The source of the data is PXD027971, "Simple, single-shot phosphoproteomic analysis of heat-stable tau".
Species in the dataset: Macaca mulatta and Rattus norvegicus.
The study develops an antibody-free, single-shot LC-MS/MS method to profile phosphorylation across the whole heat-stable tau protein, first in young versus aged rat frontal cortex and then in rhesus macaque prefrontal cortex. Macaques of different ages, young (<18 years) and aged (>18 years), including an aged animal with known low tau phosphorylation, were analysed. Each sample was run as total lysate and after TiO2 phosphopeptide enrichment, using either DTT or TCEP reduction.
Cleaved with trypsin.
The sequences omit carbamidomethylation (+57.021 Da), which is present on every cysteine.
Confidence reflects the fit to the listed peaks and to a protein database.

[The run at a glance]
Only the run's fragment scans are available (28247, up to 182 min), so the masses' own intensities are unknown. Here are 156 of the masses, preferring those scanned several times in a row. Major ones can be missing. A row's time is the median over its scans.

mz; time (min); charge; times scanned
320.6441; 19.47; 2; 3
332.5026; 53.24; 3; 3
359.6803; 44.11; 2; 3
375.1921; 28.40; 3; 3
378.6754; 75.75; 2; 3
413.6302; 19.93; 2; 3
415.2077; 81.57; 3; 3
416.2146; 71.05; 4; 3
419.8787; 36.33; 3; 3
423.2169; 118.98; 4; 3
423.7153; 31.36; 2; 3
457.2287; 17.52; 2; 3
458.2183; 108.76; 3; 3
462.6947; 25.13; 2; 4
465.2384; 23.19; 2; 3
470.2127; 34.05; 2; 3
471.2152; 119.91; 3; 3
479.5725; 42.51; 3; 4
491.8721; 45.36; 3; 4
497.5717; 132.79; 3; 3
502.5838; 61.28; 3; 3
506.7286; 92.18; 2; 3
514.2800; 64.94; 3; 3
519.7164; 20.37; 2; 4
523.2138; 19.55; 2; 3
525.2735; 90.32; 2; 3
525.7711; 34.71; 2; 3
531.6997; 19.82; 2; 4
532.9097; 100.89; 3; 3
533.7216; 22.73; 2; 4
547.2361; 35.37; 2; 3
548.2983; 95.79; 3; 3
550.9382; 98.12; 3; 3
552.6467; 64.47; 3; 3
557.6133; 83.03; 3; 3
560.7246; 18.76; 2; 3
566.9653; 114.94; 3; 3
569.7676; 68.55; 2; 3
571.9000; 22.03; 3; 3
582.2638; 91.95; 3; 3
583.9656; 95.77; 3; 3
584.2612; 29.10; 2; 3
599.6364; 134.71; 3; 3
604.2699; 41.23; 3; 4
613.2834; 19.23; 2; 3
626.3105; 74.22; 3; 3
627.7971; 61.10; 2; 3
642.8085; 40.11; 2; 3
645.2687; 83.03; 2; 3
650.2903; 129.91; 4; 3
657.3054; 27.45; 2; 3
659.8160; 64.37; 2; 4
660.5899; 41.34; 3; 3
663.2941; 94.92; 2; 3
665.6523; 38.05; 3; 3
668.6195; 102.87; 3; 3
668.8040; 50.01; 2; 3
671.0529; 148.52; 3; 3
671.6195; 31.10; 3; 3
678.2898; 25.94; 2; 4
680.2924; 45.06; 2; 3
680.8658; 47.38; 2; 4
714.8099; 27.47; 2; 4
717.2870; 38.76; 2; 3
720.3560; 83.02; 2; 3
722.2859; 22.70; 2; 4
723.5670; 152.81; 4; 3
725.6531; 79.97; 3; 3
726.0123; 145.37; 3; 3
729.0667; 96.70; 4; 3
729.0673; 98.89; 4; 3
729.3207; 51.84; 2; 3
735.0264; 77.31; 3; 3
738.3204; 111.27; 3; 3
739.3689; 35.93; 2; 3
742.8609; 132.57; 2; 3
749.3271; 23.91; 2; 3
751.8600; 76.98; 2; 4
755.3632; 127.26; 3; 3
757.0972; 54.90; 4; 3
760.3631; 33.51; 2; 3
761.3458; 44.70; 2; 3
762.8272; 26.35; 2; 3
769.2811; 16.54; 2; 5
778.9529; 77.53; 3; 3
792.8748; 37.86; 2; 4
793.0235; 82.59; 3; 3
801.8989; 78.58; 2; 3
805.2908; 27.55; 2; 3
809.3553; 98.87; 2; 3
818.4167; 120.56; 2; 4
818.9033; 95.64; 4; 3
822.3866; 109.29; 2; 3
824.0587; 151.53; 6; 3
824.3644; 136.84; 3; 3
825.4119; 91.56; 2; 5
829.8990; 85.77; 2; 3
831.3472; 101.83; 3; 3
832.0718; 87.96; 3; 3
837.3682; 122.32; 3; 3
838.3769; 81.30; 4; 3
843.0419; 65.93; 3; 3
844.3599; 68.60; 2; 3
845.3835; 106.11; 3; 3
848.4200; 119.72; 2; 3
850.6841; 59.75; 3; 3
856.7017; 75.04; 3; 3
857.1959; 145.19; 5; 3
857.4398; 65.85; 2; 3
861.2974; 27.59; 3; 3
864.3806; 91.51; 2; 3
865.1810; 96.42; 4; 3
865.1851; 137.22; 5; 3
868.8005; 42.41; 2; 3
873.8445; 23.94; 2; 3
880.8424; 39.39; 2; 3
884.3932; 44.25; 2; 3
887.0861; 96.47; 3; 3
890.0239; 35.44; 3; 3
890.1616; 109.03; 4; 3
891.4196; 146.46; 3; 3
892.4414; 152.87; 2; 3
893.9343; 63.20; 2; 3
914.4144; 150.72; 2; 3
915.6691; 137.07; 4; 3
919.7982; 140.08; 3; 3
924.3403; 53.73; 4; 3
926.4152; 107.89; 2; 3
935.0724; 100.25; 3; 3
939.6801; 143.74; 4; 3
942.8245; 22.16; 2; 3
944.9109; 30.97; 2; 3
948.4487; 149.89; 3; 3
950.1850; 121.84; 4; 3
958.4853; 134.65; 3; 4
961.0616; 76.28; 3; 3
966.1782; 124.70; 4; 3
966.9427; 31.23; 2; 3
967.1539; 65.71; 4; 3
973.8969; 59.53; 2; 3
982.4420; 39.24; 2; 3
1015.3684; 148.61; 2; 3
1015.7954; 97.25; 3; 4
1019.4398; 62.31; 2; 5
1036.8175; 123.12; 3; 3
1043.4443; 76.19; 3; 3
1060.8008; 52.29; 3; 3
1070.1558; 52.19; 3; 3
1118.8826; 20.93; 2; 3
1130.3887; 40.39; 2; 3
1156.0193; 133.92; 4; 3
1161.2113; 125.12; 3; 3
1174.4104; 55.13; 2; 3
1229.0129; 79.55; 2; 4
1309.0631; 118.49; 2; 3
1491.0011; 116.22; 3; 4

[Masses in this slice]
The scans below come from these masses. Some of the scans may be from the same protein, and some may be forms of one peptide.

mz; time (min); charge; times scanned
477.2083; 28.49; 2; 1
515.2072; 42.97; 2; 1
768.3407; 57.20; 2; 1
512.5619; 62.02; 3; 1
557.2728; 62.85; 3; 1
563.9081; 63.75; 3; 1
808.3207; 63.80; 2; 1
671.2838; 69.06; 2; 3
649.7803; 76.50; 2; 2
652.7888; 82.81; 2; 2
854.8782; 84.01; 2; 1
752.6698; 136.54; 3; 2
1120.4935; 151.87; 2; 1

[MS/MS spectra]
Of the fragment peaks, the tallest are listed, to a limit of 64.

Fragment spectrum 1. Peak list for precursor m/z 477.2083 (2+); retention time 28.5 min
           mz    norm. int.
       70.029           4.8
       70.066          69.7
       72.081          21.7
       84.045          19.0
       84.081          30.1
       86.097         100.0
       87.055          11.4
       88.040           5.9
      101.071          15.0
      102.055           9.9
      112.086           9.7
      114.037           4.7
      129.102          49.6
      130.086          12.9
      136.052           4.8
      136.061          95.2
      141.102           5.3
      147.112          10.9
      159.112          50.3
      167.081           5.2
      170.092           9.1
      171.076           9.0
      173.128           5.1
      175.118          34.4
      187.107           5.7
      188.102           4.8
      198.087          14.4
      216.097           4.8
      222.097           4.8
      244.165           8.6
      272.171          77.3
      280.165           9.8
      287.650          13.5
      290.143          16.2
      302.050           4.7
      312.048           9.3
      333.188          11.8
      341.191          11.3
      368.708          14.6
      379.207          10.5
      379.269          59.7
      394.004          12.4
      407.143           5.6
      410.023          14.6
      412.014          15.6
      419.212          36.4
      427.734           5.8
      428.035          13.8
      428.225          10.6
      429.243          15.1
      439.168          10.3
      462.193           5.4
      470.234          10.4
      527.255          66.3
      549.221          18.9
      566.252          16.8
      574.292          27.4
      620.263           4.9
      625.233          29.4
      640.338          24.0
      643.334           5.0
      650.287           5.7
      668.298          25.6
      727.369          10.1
Top candidate: QSLGES(ph)PR, probability 0.99
Annotated peaks: immonium P = 70.066; immonium E-H2O = 84.045; immonium L/I = 86.097; a1 = 101.071; immonium E = 102.055; immonium R-NH3 = 112.086; y1 = 175.118; a2 = 188.102; b2-H2O = 198.087; b2 = 216.097; y2 = 272.171; y3-H3PO4 = 341.191; y3 = 439.168; y4-H3PO4 = 470.234; y5-H3PO4 = 527.255; y5 = 625.233; y6-H3PO4 = 640.338; y7-H3PO4 = 727.369

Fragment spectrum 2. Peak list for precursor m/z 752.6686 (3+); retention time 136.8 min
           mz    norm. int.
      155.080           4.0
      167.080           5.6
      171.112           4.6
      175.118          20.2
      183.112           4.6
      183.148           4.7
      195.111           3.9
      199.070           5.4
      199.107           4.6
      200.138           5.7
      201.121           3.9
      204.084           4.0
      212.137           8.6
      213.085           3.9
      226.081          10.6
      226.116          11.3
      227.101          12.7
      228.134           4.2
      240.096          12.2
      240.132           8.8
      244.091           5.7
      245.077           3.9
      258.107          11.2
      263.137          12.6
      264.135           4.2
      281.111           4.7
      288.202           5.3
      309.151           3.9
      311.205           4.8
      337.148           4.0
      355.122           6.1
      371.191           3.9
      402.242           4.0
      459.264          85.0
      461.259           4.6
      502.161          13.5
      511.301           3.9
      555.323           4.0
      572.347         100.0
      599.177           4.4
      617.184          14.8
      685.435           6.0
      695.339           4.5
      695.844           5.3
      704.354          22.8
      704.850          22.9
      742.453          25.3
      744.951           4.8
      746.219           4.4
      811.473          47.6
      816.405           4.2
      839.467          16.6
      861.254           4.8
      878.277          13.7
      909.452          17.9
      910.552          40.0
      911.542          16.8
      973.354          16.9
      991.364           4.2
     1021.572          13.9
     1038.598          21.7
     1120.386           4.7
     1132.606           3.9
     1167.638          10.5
Top candidate: ENEM(ox)DENLEQVS(ph)GIIGNLR, probability 0.99
Annotated peaks: GI internal = 171.112; y1 = 175.118; NL-CO internal = 200.138; b2-H2O = 226.081; NL internal = 228.134; EQ-H2O internal = 240.096; b2 = 244.091; DE internal = 245.077; EQ internal = 258.107; y2 = 288.202; b3-H2O = 355.122; LEQ internal = 371.191; y3 = 402.242; y4 = 459.264; b4-H2O = 502.161; y5-NH3 = 555.323; y5 = 572.347; b5-H2O = 617.184; y6 = 685.435; y7 = 742.453; b6-H2O = 746.219; y8-H3PO4 = 811.473; b7-NH3 = 861.254; b7 = 878.277; y8 = 909.452; y9-H3PO4 = 910.552; b8-H2O = 973.354; b8 = 991.364; y10-H3PO4 = 1038.598; y11-H3PO4 = 1167.638

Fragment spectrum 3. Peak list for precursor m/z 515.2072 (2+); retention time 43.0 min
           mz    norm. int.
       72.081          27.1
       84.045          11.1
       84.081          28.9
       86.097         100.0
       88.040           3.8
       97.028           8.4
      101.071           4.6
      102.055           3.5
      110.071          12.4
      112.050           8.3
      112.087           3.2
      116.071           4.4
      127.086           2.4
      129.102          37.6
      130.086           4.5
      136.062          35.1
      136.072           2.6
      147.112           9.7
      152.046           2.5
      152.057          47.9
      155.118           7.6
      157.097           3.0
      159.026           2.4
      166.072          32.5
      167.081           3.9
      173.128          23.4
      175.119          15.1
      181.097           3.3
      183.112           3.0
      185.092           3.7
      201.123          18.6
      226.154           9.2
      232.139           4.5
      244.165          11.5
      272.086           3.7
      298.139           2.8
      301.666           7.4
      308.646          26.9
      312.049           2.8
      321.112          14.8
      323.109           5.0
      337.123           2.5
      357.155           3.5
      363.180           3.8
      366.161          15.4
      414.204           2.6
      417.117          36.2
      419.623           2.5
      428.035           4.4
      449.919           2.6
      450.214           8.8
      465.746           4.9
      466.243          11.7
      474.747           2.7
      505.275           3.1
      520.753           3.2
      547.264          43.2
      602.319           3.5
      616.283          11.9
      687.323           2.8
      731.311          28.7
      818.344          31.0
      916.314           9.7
Top candidate: LSDS(ph)PSMGR, probability 0.99
Annotated peaks: immonium L/I = 86.097; immonium D = 88.040; immonium R-NH3 = 112.087; PS-CO internal = 157.097; PS-H2O internal = 167.081; a2 = 173.128; y1 = 175.119; b2-H2O = 183.112; PS internal = 185.092; b2 = 201.123; y2 = 232.139; b3-H2O = 298.139; y6-H3PO4++ = 308.646; y3 = 363.180; y7-H3PO4++ = 366.161; y4 = 450.214; y5 = 547.264; y6-H3PO4 = 616.283; y7-H3PO4 = 731.311; y8-H3PO4 = 818.344; y8 = 916.314

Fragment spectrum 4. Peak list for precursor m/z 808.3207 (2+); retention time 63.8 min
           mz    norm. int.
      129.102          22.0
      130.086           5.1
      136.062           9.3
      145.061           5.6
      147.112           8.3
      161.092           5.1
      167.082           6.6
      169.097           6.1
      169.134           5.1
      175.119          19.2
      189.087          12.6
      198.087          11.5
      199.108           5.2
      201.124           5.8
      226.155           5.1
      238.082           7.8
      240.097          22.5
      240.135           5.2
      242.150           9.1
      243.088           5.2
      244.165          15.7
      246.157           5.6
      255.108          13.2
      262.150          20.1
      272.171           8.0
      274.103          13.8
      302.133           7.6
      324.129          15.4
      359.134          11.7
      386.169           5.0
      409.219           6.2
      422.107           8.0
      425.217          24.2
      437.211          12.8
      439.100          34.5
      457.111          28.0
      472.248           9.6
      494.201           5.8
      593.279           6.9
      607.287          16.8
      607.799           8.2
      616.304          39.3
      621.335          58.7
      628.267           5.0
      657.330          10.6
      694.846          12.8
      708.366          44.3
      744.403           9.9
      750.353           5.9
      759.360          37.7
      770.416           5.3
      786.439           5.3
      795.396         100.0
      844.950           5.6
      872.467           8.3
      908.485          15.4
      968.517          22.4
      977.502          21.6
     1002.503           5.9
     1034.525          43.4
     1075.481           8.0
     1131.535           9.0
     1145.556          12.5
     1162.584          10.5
Top candidate: STS(ph)QGS(ph)ISSPVYSR, probability 0.90
Annotated peaks: a2 = 161.092; y1 = 175.119; b2 = 189.087; IS internal = 201.124; y2 = 262.150; b4-H3PO4 = 386.169; y3 = 425.217; y5 = 621.335; y6 = 708.366; y7 = 795.396; y8 = 908.485; y9-H3PO4 = 977.502; y10-H3PO4 = 1034.525; y9 = 1075.481; y11-H3PO4 = 1162.584

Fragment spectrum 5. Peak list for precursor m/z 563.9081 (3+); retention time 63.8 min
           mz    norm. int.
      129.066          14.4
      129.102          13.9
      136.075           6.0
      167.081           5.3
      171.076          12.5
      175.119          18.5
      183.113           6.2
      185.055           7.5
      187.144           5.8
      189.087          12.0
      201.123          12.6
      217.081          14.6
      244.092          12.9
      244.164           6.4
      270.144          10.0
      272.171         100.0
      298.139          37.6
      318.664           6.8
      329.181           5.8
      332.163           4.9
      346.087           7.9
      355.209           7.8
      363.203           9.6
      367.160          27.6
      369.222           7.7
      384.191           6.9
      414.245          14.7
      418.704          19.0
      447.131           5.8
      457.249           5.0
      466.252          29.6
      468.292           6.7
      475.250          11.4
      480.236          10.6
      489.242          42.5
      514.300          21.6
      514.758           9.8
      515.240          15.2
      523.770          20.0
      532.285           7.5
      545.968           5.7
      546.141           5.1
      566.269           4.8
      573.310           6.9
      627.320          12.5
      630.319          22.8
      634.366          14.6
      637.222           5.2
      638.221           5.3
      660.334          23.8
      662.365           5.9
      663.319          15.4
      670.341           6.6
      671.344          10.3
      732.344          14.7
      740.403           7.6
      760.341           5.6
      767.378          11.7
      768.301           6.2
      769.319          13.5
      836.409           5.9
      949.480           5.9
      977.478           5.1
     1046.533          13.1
Top candidate: TDDDVPS(ph)LHSEPAAR, probability 0.99
Annotated peaks: y1 = 175.119; a2 = 189.087; b2 = 217.081; y7++ = 384.191; y4 = 414.245; b4 = 447.131; y9-H3PO4++ = 475.250; y10-H3PO4++ = 523.770; y11-H3PO4++ = 573.310; y6 = 630.319; y7 = 767.378; y9-H3PO4 = 949.480; y10-H3PO4 = 1046.533

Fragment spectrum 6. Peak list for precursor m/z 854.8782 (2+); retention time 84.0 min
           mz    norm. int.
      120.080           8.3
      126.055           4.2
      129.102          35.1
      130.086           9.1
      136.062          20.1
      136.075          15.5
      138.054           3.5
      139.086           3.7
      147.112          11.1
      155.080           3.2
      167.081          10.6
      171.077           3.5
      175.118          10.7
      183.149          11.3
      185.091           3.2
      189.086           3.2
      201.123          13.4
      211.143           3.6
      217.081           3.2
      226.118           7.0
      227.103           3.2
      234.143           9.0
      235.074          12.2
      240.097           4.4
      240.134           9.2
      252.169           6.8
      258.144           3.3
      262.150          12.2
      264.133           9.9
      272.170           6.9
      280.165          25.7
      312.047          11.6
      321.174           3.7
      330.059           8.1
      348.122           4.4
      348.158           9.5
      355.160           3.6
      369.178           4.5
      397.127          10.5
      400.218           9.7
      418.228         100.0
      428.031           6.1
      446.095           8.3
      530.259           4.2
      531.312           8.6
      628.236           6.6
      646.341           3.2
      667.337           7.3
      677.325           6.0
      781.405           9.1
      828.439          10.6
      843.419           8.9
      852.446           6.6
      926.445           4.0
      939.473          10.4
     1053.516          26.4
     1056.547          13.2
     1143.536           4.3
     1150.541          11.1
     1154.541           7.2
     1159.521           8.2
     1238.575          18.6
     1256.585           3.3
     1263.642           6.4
Top candidate: YDS(ph)PINSASYIPSSK, probability 0.99
Annotated peaks: y1-H2O = 129.102; y1-NH3 = 130.086; immonium Y = 136.075; y1 = 147.112; y2 = 234.143; y3 = 321.174; b3-H3PO4 = 348.122; y4-H2O = 400.218; y4 = 418.228; b3 = 446.095; y5 = 531.312; y7 = 781.405; y8 = 852.446; y9 = 939.473; y10 = 1053.516; y12 = 1263.642

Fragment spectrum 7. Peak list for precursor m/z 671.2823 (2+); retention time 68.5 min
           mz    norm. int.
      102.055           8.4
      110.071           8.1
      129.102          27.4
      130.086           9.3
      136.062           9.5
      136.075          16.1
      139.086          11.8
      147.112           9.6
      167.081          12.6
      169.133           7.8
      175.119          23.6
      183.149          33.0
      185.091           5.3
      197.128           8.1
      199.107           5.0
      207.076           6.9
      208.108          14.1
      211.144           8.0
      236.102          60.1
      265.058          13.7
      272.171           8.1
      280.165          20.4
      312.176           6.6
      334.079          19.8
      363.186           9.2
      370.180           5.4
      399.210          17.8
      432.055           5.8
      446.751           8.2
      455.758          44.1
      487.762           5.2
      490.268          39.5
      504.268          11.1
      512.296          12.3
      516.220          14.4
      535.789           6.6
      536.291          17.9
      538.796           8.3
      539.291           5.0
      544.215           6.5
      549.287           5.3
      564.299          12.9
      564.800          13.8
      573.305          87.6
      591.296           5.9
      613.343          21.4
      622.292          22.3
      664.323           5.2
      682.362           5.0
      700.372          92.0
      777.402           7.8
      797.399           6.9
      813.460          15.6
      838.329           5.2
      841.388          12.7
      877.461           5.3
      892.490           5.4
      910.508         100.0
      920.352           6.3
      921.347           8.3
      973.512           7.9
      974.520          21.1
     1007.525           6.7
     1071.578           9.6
Top candidate: S(ph)PS(ph)PISTLSHR, probability 0.99
Annotated peaks: immonium H = 110.071; b2-H3PO4 = 167.081; y1 = 175.119; PI-CO internal = 183.149; PI internal = 211.144; b2 = 265.058; y2 = 312.176; b3-H3PO4 = 334.079; y3 = 399.210; b3 = 432.055; y8-H2O++ = 446.751; y8++ = 455.758; y9-H3PO4++ = 490.268; y4 = 512.296; y10-H3PO4++ = 538.796; b5-H3PO4 = 544.215; y5 = 613.343; precursor-H3PO4++ = 622.292; y6-H2O = 682.362; y6 = 700.372; y7 = 813.460; y8-H2O = 892.490; y8 = 910.508

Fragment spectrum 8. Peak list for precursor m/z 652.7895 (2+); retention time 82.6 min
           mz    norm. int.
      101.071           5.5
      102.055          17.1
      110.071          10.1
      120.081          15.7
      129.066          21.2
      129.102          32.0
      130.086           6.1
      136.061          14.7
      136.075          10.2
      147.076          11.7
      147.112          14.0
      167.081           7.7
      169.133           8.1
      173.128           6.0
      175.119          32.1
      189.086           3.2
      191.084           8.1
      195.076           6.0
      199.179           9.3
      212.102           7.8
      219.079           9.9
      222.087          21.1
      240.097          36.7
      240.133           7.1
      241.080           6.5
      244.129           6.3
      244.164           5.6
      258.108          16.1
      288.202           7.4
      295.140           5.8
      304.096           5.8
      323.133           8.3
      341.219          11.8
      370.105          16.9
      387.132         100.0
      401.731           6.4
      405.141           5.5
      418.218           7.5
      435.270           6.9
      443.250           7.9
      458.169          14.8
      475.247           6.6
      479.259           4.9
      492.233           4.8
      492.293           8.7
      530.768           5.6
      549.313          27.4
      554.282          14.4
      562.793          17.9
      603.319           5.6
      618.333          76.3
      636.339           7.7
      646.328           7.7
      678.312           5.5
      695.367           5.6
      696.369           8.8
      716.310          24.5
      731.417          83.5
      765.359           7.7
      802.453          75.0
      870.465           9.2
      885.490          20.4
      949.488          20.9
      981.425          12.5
Top candidate: EQM(ox)AIS(ph)GGFIR, probability 0.99
Annotated peaks: immonium Q = 101.071; a1 = 102.055; immonium F = 120.081; y1 = 175.119; M(ox)A-CO internal = 191.084; M(ox)A internal = 219.079; b2-H2O = 240.097; b2-NH3 = 241.080; b2 = 258.108; y2 = 288.202; b3-H2O = 387.132; y8-H3PO4++ = 401.731; b3 = 405.141; y3 = 435.270; b4-H2O = 458.169; y9-H3PO4++ = 475.247; y4 = 492.293; y5 = 549.313; y6-H3PO4 = 618.333; y6 = 716.310; y7-H3PO4 = 731.417; y8-H3PO4 = 802.453; y9-H3PO4 = 949.488

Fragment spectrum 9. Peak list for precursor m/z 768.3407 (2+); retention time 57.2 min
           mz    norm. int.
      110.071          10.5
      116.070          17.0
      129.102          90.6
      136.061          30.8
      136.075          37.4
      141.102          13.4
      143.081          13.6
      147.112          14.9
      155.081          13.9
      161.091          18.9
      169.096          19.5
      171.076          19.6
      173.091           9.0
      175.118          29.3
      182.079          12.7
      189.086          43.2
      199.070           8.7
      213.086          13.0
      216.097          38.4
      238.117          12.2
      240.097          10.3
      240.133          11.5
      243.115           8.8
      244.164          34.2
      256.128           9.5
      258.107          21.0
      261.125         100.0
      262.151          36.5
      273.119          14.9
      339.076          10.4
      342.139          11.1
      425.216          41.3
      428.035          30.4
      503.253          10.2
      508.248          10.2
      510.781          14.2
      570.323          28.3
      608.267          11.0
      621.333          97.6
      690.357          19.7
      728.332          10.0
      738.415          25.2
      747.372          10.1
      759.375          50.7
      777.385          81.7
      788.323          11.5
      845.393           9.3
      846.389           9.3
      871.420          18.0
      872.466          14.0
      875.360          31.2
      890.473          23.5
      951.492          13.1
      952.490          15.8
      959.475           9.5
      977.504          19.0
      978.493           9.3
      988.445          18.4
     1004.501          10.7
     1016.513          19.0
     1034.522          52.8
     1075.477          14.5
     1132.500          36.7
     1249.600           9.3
Relative to scan 4, this peptide measures about 79.96 Da lighter. Recurring here: that scan's b2, y1, y2, y3, y5 and y9.
Top candidate: STSQGSISS(ph)PVYSR, probability 0.99
Annotated peaks: immonium Y = 136.075; a2 = 161.091; b2-H2O = 171.076; y1 = 175.118; b2 = 189.086; SQ internal = 216.097; b3-H2O = 258.107; y2 = 262.151; SQG internal = 273.119; y3 = 425.216; y5 = 621.333; y6-H3PO4 = 690.357; y7-H3PO4 = 777.385; y6 = 788.323; y7 = 875.360; y8-H3PO4 = 890.473; y9-H3PO4 = 977.504; y8 = 988.445; y10-H3PO4 = 1034.522; y9 = 1075.477; y10 = 1132.500; y12-H3PO4 = 1249.600

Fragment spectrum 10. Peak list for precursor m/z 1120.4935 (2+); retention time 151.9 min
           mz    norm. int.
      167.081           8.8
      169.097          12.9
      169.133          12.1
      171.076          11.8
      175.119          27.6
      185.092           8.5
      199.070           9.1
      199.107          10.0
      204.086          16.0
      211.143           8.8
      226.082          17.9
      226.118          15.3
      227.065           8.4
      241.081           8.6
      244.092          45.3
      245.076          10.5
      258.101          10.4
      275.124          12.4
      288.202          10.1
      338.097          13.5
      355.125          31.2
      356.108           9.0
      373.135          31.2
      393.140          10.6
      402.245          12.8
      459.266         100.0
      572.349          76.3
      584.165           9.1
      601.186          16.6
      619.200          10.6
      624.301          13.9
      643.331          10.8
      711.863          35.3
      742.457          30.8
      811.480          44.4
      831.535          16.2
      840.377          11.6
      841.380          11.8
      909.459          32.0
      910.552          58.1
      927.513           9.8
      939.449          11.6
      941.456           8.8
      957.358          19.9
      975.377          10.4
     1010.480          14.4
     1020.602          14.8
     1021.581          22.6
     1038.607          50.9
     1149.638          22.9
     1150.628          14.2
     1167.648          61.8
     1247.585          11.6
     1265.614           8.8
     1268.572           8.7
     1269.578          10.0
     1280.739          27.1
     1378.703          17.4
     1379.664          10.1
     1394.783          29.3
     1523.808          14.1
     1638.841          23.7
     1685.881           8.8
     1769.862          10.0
Relative to scan 2, the neutral mass is about 16.01 Da lighter. Recurring here: scan 2's b2, y1, y2, y3, y4, y5, y7 and y8.
Top candidate: ENEMDENLEQVS(ph)GIIGNLR, probability 0.90
Annotated peaks: y1 = 175.119; b2-H2O = 226.082; b2-NH3 = 227.065; b2 = 244.092; DE internal = 245.076; y2 = 288.202; b3-H2O = 355.125; b3-NH3 = 356.108; b3 = 373.135; y3 = 402.245; y4 = 459.266; y5 = 572.349; b5-H2O = 601.186; b5 = 619.200; y11-H2O++ = 624.301; y7 = 742.457; y8-H3PO4 = 811.480; y8 = 909.459; y9-H3PO4 = 910.552; b8-H2O = 957.358; b8 = 975.377; y10-H3PO4 = 1038.607; y11-H3PO4 = 1167.648; y11 = 1265.614; y12-H3PO4 = 1280.739; y12 = 1378.703; y13-H3PO4 = 1394.783; y14-H3PO4 = 1523.808; y15-H3PO4 = 1638.841; y16-H3PO4 = 1769.862

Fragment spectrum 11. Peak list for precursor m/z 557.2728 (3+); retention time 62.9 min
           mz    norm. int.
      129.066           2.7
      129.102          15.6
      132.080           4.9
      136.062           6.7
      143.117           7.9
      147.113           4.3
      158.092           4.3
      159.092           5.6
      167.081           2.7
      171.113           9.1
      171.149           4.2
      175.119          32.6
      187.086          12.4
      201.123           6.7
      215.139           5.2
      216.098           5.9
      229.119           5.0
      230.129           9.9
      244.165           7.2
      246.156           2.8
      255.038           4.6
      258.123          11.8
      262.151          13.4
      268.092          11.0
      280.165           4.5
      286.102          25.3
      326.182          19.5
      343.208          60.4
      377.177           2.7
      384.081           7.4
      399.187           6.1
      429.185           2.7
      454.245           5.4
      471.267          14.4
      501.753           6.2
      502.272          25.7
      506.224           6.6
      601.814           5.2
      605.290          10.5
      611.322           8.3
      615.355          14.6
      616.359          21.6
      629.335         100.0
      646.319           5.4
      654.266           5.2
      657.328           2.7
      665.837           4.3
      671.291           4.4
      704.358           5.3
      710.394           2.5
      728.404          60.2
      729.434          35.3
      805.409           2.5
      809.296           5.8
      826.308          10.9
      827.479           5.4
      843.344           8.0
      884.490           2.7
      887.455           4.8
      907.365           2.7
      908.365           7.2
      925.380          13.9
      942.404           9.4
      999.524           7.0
Top candidate: AWGNNQDGVVASQPAR, probability 0.99
Annotated peaks: VA-CO internal = 143.117; y1-NH3 = 158.092; immonium W = 159.092; VA internal = 171.113; y1 = 175.119; SQ internal = 216.098; a2 = 230.129; y2 = 246.156; b2 = 258.123; y3-NH3 = 326.182; y3 = 343.208; b4 = 429.185; y4-NH3 = 454.245; y4 = 471.267; y6-H2O = 611.322; y6 = 629.335; b6-NH3 = 654.266; b6 = 671.291; y7-H2O = 710.394; y7 = 728.404; b8-NH3 = 826.308; y8 = 827.479; b8 = 843.344; y9 = 884.490; b9-NH3 = 925.380; b9 = 942.404; y10 = 999.524

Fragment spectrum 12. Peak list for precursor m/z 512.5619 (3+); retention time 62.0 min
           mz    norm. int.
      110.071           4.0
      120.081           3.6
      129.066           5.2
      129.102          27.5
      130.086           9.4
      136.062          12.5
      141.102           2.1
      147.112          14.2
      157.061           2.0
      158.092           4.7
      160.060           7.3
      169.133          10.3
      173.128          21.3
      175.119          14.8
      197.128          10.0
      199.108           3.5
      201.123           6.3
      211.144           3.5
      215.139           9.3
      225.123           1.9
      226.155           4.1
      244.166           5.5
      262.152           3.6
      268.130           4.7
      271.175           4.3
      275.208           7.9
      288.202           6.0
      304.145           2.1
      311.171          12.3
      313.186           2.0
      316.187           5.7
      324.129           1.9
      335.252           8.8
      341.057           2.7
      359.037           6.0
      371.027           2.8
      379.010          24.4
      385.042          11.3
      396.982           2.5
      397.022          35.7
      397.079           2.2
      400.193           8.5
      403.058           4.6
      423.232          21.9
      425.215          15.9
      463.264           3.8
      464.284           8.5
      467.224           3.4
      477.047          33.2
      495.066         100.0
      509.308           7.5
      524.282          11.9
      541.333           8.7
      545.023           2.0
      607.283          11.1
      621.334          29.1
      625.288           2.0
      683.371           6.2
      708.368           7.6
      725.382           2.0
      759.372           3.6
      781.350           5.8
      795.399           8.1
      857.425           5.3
Top candidate: STSQGS(ph)ISSPVYSR, probability 0.45; else STS(ph)QGSISSPVYSR, probability 0.25; else S(ph)TSQGSISSPVYSR, probability 0.20; else ST(ph)SQGSISSPVYSR, probability 0.10
Annotated peaks, taking the likeliest candidate: y1-NH3 = 158.092; y1 = 175.119; y2 = 262.152; y5++ = 311.171; y3 = 425.215; y4 = 524.282; y5 = 621.334; y6 = 708.368; y7 = 795.399

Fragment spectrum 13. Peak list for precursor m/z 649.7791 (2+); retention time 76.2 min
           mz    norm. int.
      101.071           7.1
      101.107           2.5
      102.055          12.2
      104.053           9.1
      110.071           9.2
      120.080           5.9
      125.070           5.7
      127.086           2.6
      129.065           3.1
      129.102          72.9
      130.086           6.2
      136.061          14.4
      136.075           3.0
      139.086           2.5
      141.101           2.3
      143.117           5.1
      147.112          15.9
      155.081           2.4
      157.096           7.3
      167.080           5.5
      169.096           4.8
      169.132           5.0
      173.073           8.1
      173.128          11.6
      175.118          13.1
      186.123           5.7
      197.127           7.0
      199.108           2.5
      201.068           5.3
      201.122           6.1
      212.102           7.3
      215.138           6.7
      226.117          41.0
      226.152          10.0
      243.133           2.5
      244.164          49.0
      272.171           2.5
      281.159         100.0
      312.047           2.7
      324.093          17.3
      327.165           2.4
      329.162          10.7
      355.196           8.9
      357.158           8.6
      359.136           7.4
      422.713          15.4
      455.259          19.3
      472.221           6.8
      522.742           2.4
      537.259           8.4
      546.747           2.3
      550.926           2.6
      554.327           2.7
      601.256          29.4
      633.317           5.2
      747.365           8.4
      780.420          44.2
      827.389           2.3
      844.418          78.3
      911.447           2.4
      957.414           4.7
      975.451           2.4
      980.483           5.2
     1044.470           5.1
Top candidate: GVS(ph)MPNM(ox)LEPK, probability 0.99
Annotated peaks: immonium K = 101.107; immonium E = 102.055; immonium M = 104.053; a2 = 129.102; y1-NH3 = 130.086; b2-H2O = 139.086; y1 = 147.112; b2 = 157.096; PN internal = 212.102; LE-CO internal = 215.138; b3-H3PO4 = 226.117; y2-H2O = 226.152; LE internal = 243.133; y2 = 244.164; b3 = 324.093; y3-H2O = 355.196; b4-H3PO4 = 357.158; PNM(ox) internal = 359.136; y7++ = 422.713; PNM(ox)L internal = 472.221; y9-H3PO4++ = 522.742; y5 = 633.317; y6 = 747.365; y7-CH4SO = 780.420; y7-NH3 = 827.389; y7 = 844.418; b9-H3PO4 = 957.414; y8 = 975.451; y9-H3PO4 = 1044.470

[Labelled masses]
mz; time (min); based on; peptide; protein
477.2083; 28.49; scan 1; QSLGES(ph)PR; ABLIM1
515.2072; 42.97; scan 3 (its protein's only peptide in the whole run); LSDS(ph)PSMGR; PCDH7 (rests on one peptide)
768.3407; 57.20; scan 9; STSQGSISS(ph)PVYSR; ABLIM1
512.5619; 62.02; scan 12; STSQGS(ph)ISSPVYSR (site uncertain); ABLIM1
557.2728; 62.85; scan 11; AWGNNQDGVVASQPAR; SNAP25
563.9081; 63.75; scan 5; TDDDVPS(ph)LHSEPAAR; GRM5
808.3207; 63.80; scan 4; STS(ph)QGS(ph)ISSPVYSR; ABLIM1
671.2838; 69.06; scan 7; S(ph)PS(ph)PISTLSHR; GRM5
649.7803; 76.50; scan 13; GVS(ph)MPNM(ox)LEPK; ABLIM1
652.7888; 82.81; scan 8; EQM(ox)AIS(ph)GGFIR; SNAP25
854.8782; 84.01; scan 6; YDS(ph)PINSASYIPSSK; ABLIM1
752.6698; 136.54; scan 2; ENEM(ox)DENLEQVS(ph)GIIGNLR; SNAP25
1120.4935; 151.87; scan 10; ENEMDENLEQVS(ph)GIIGNLR; SNAP25

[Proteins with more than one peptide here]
- Scans 1, 4, 6, 9, 12 and 13: 4 peptides of Actin binding LIM protein 1 (ABLIM1, F6YH36). These scans cover residues 421-428, 450-463, 638-652 and 704-714 of its 778 residues.
- Scans 2, 8, 10 and 11: 3 peptides of Synaptosomal-associated protein 25 (SNAP25, P60877). These scans cover residues 104-119, 125-135 and 143-161 of its 206 residues.
- Scans 5 and 7: 2 peptides of Metabotropic glutamate receptor 5 (GRM5, F6SR09). These scans cover residues 1018-1028 and 1035-1049 of its 1212 residues.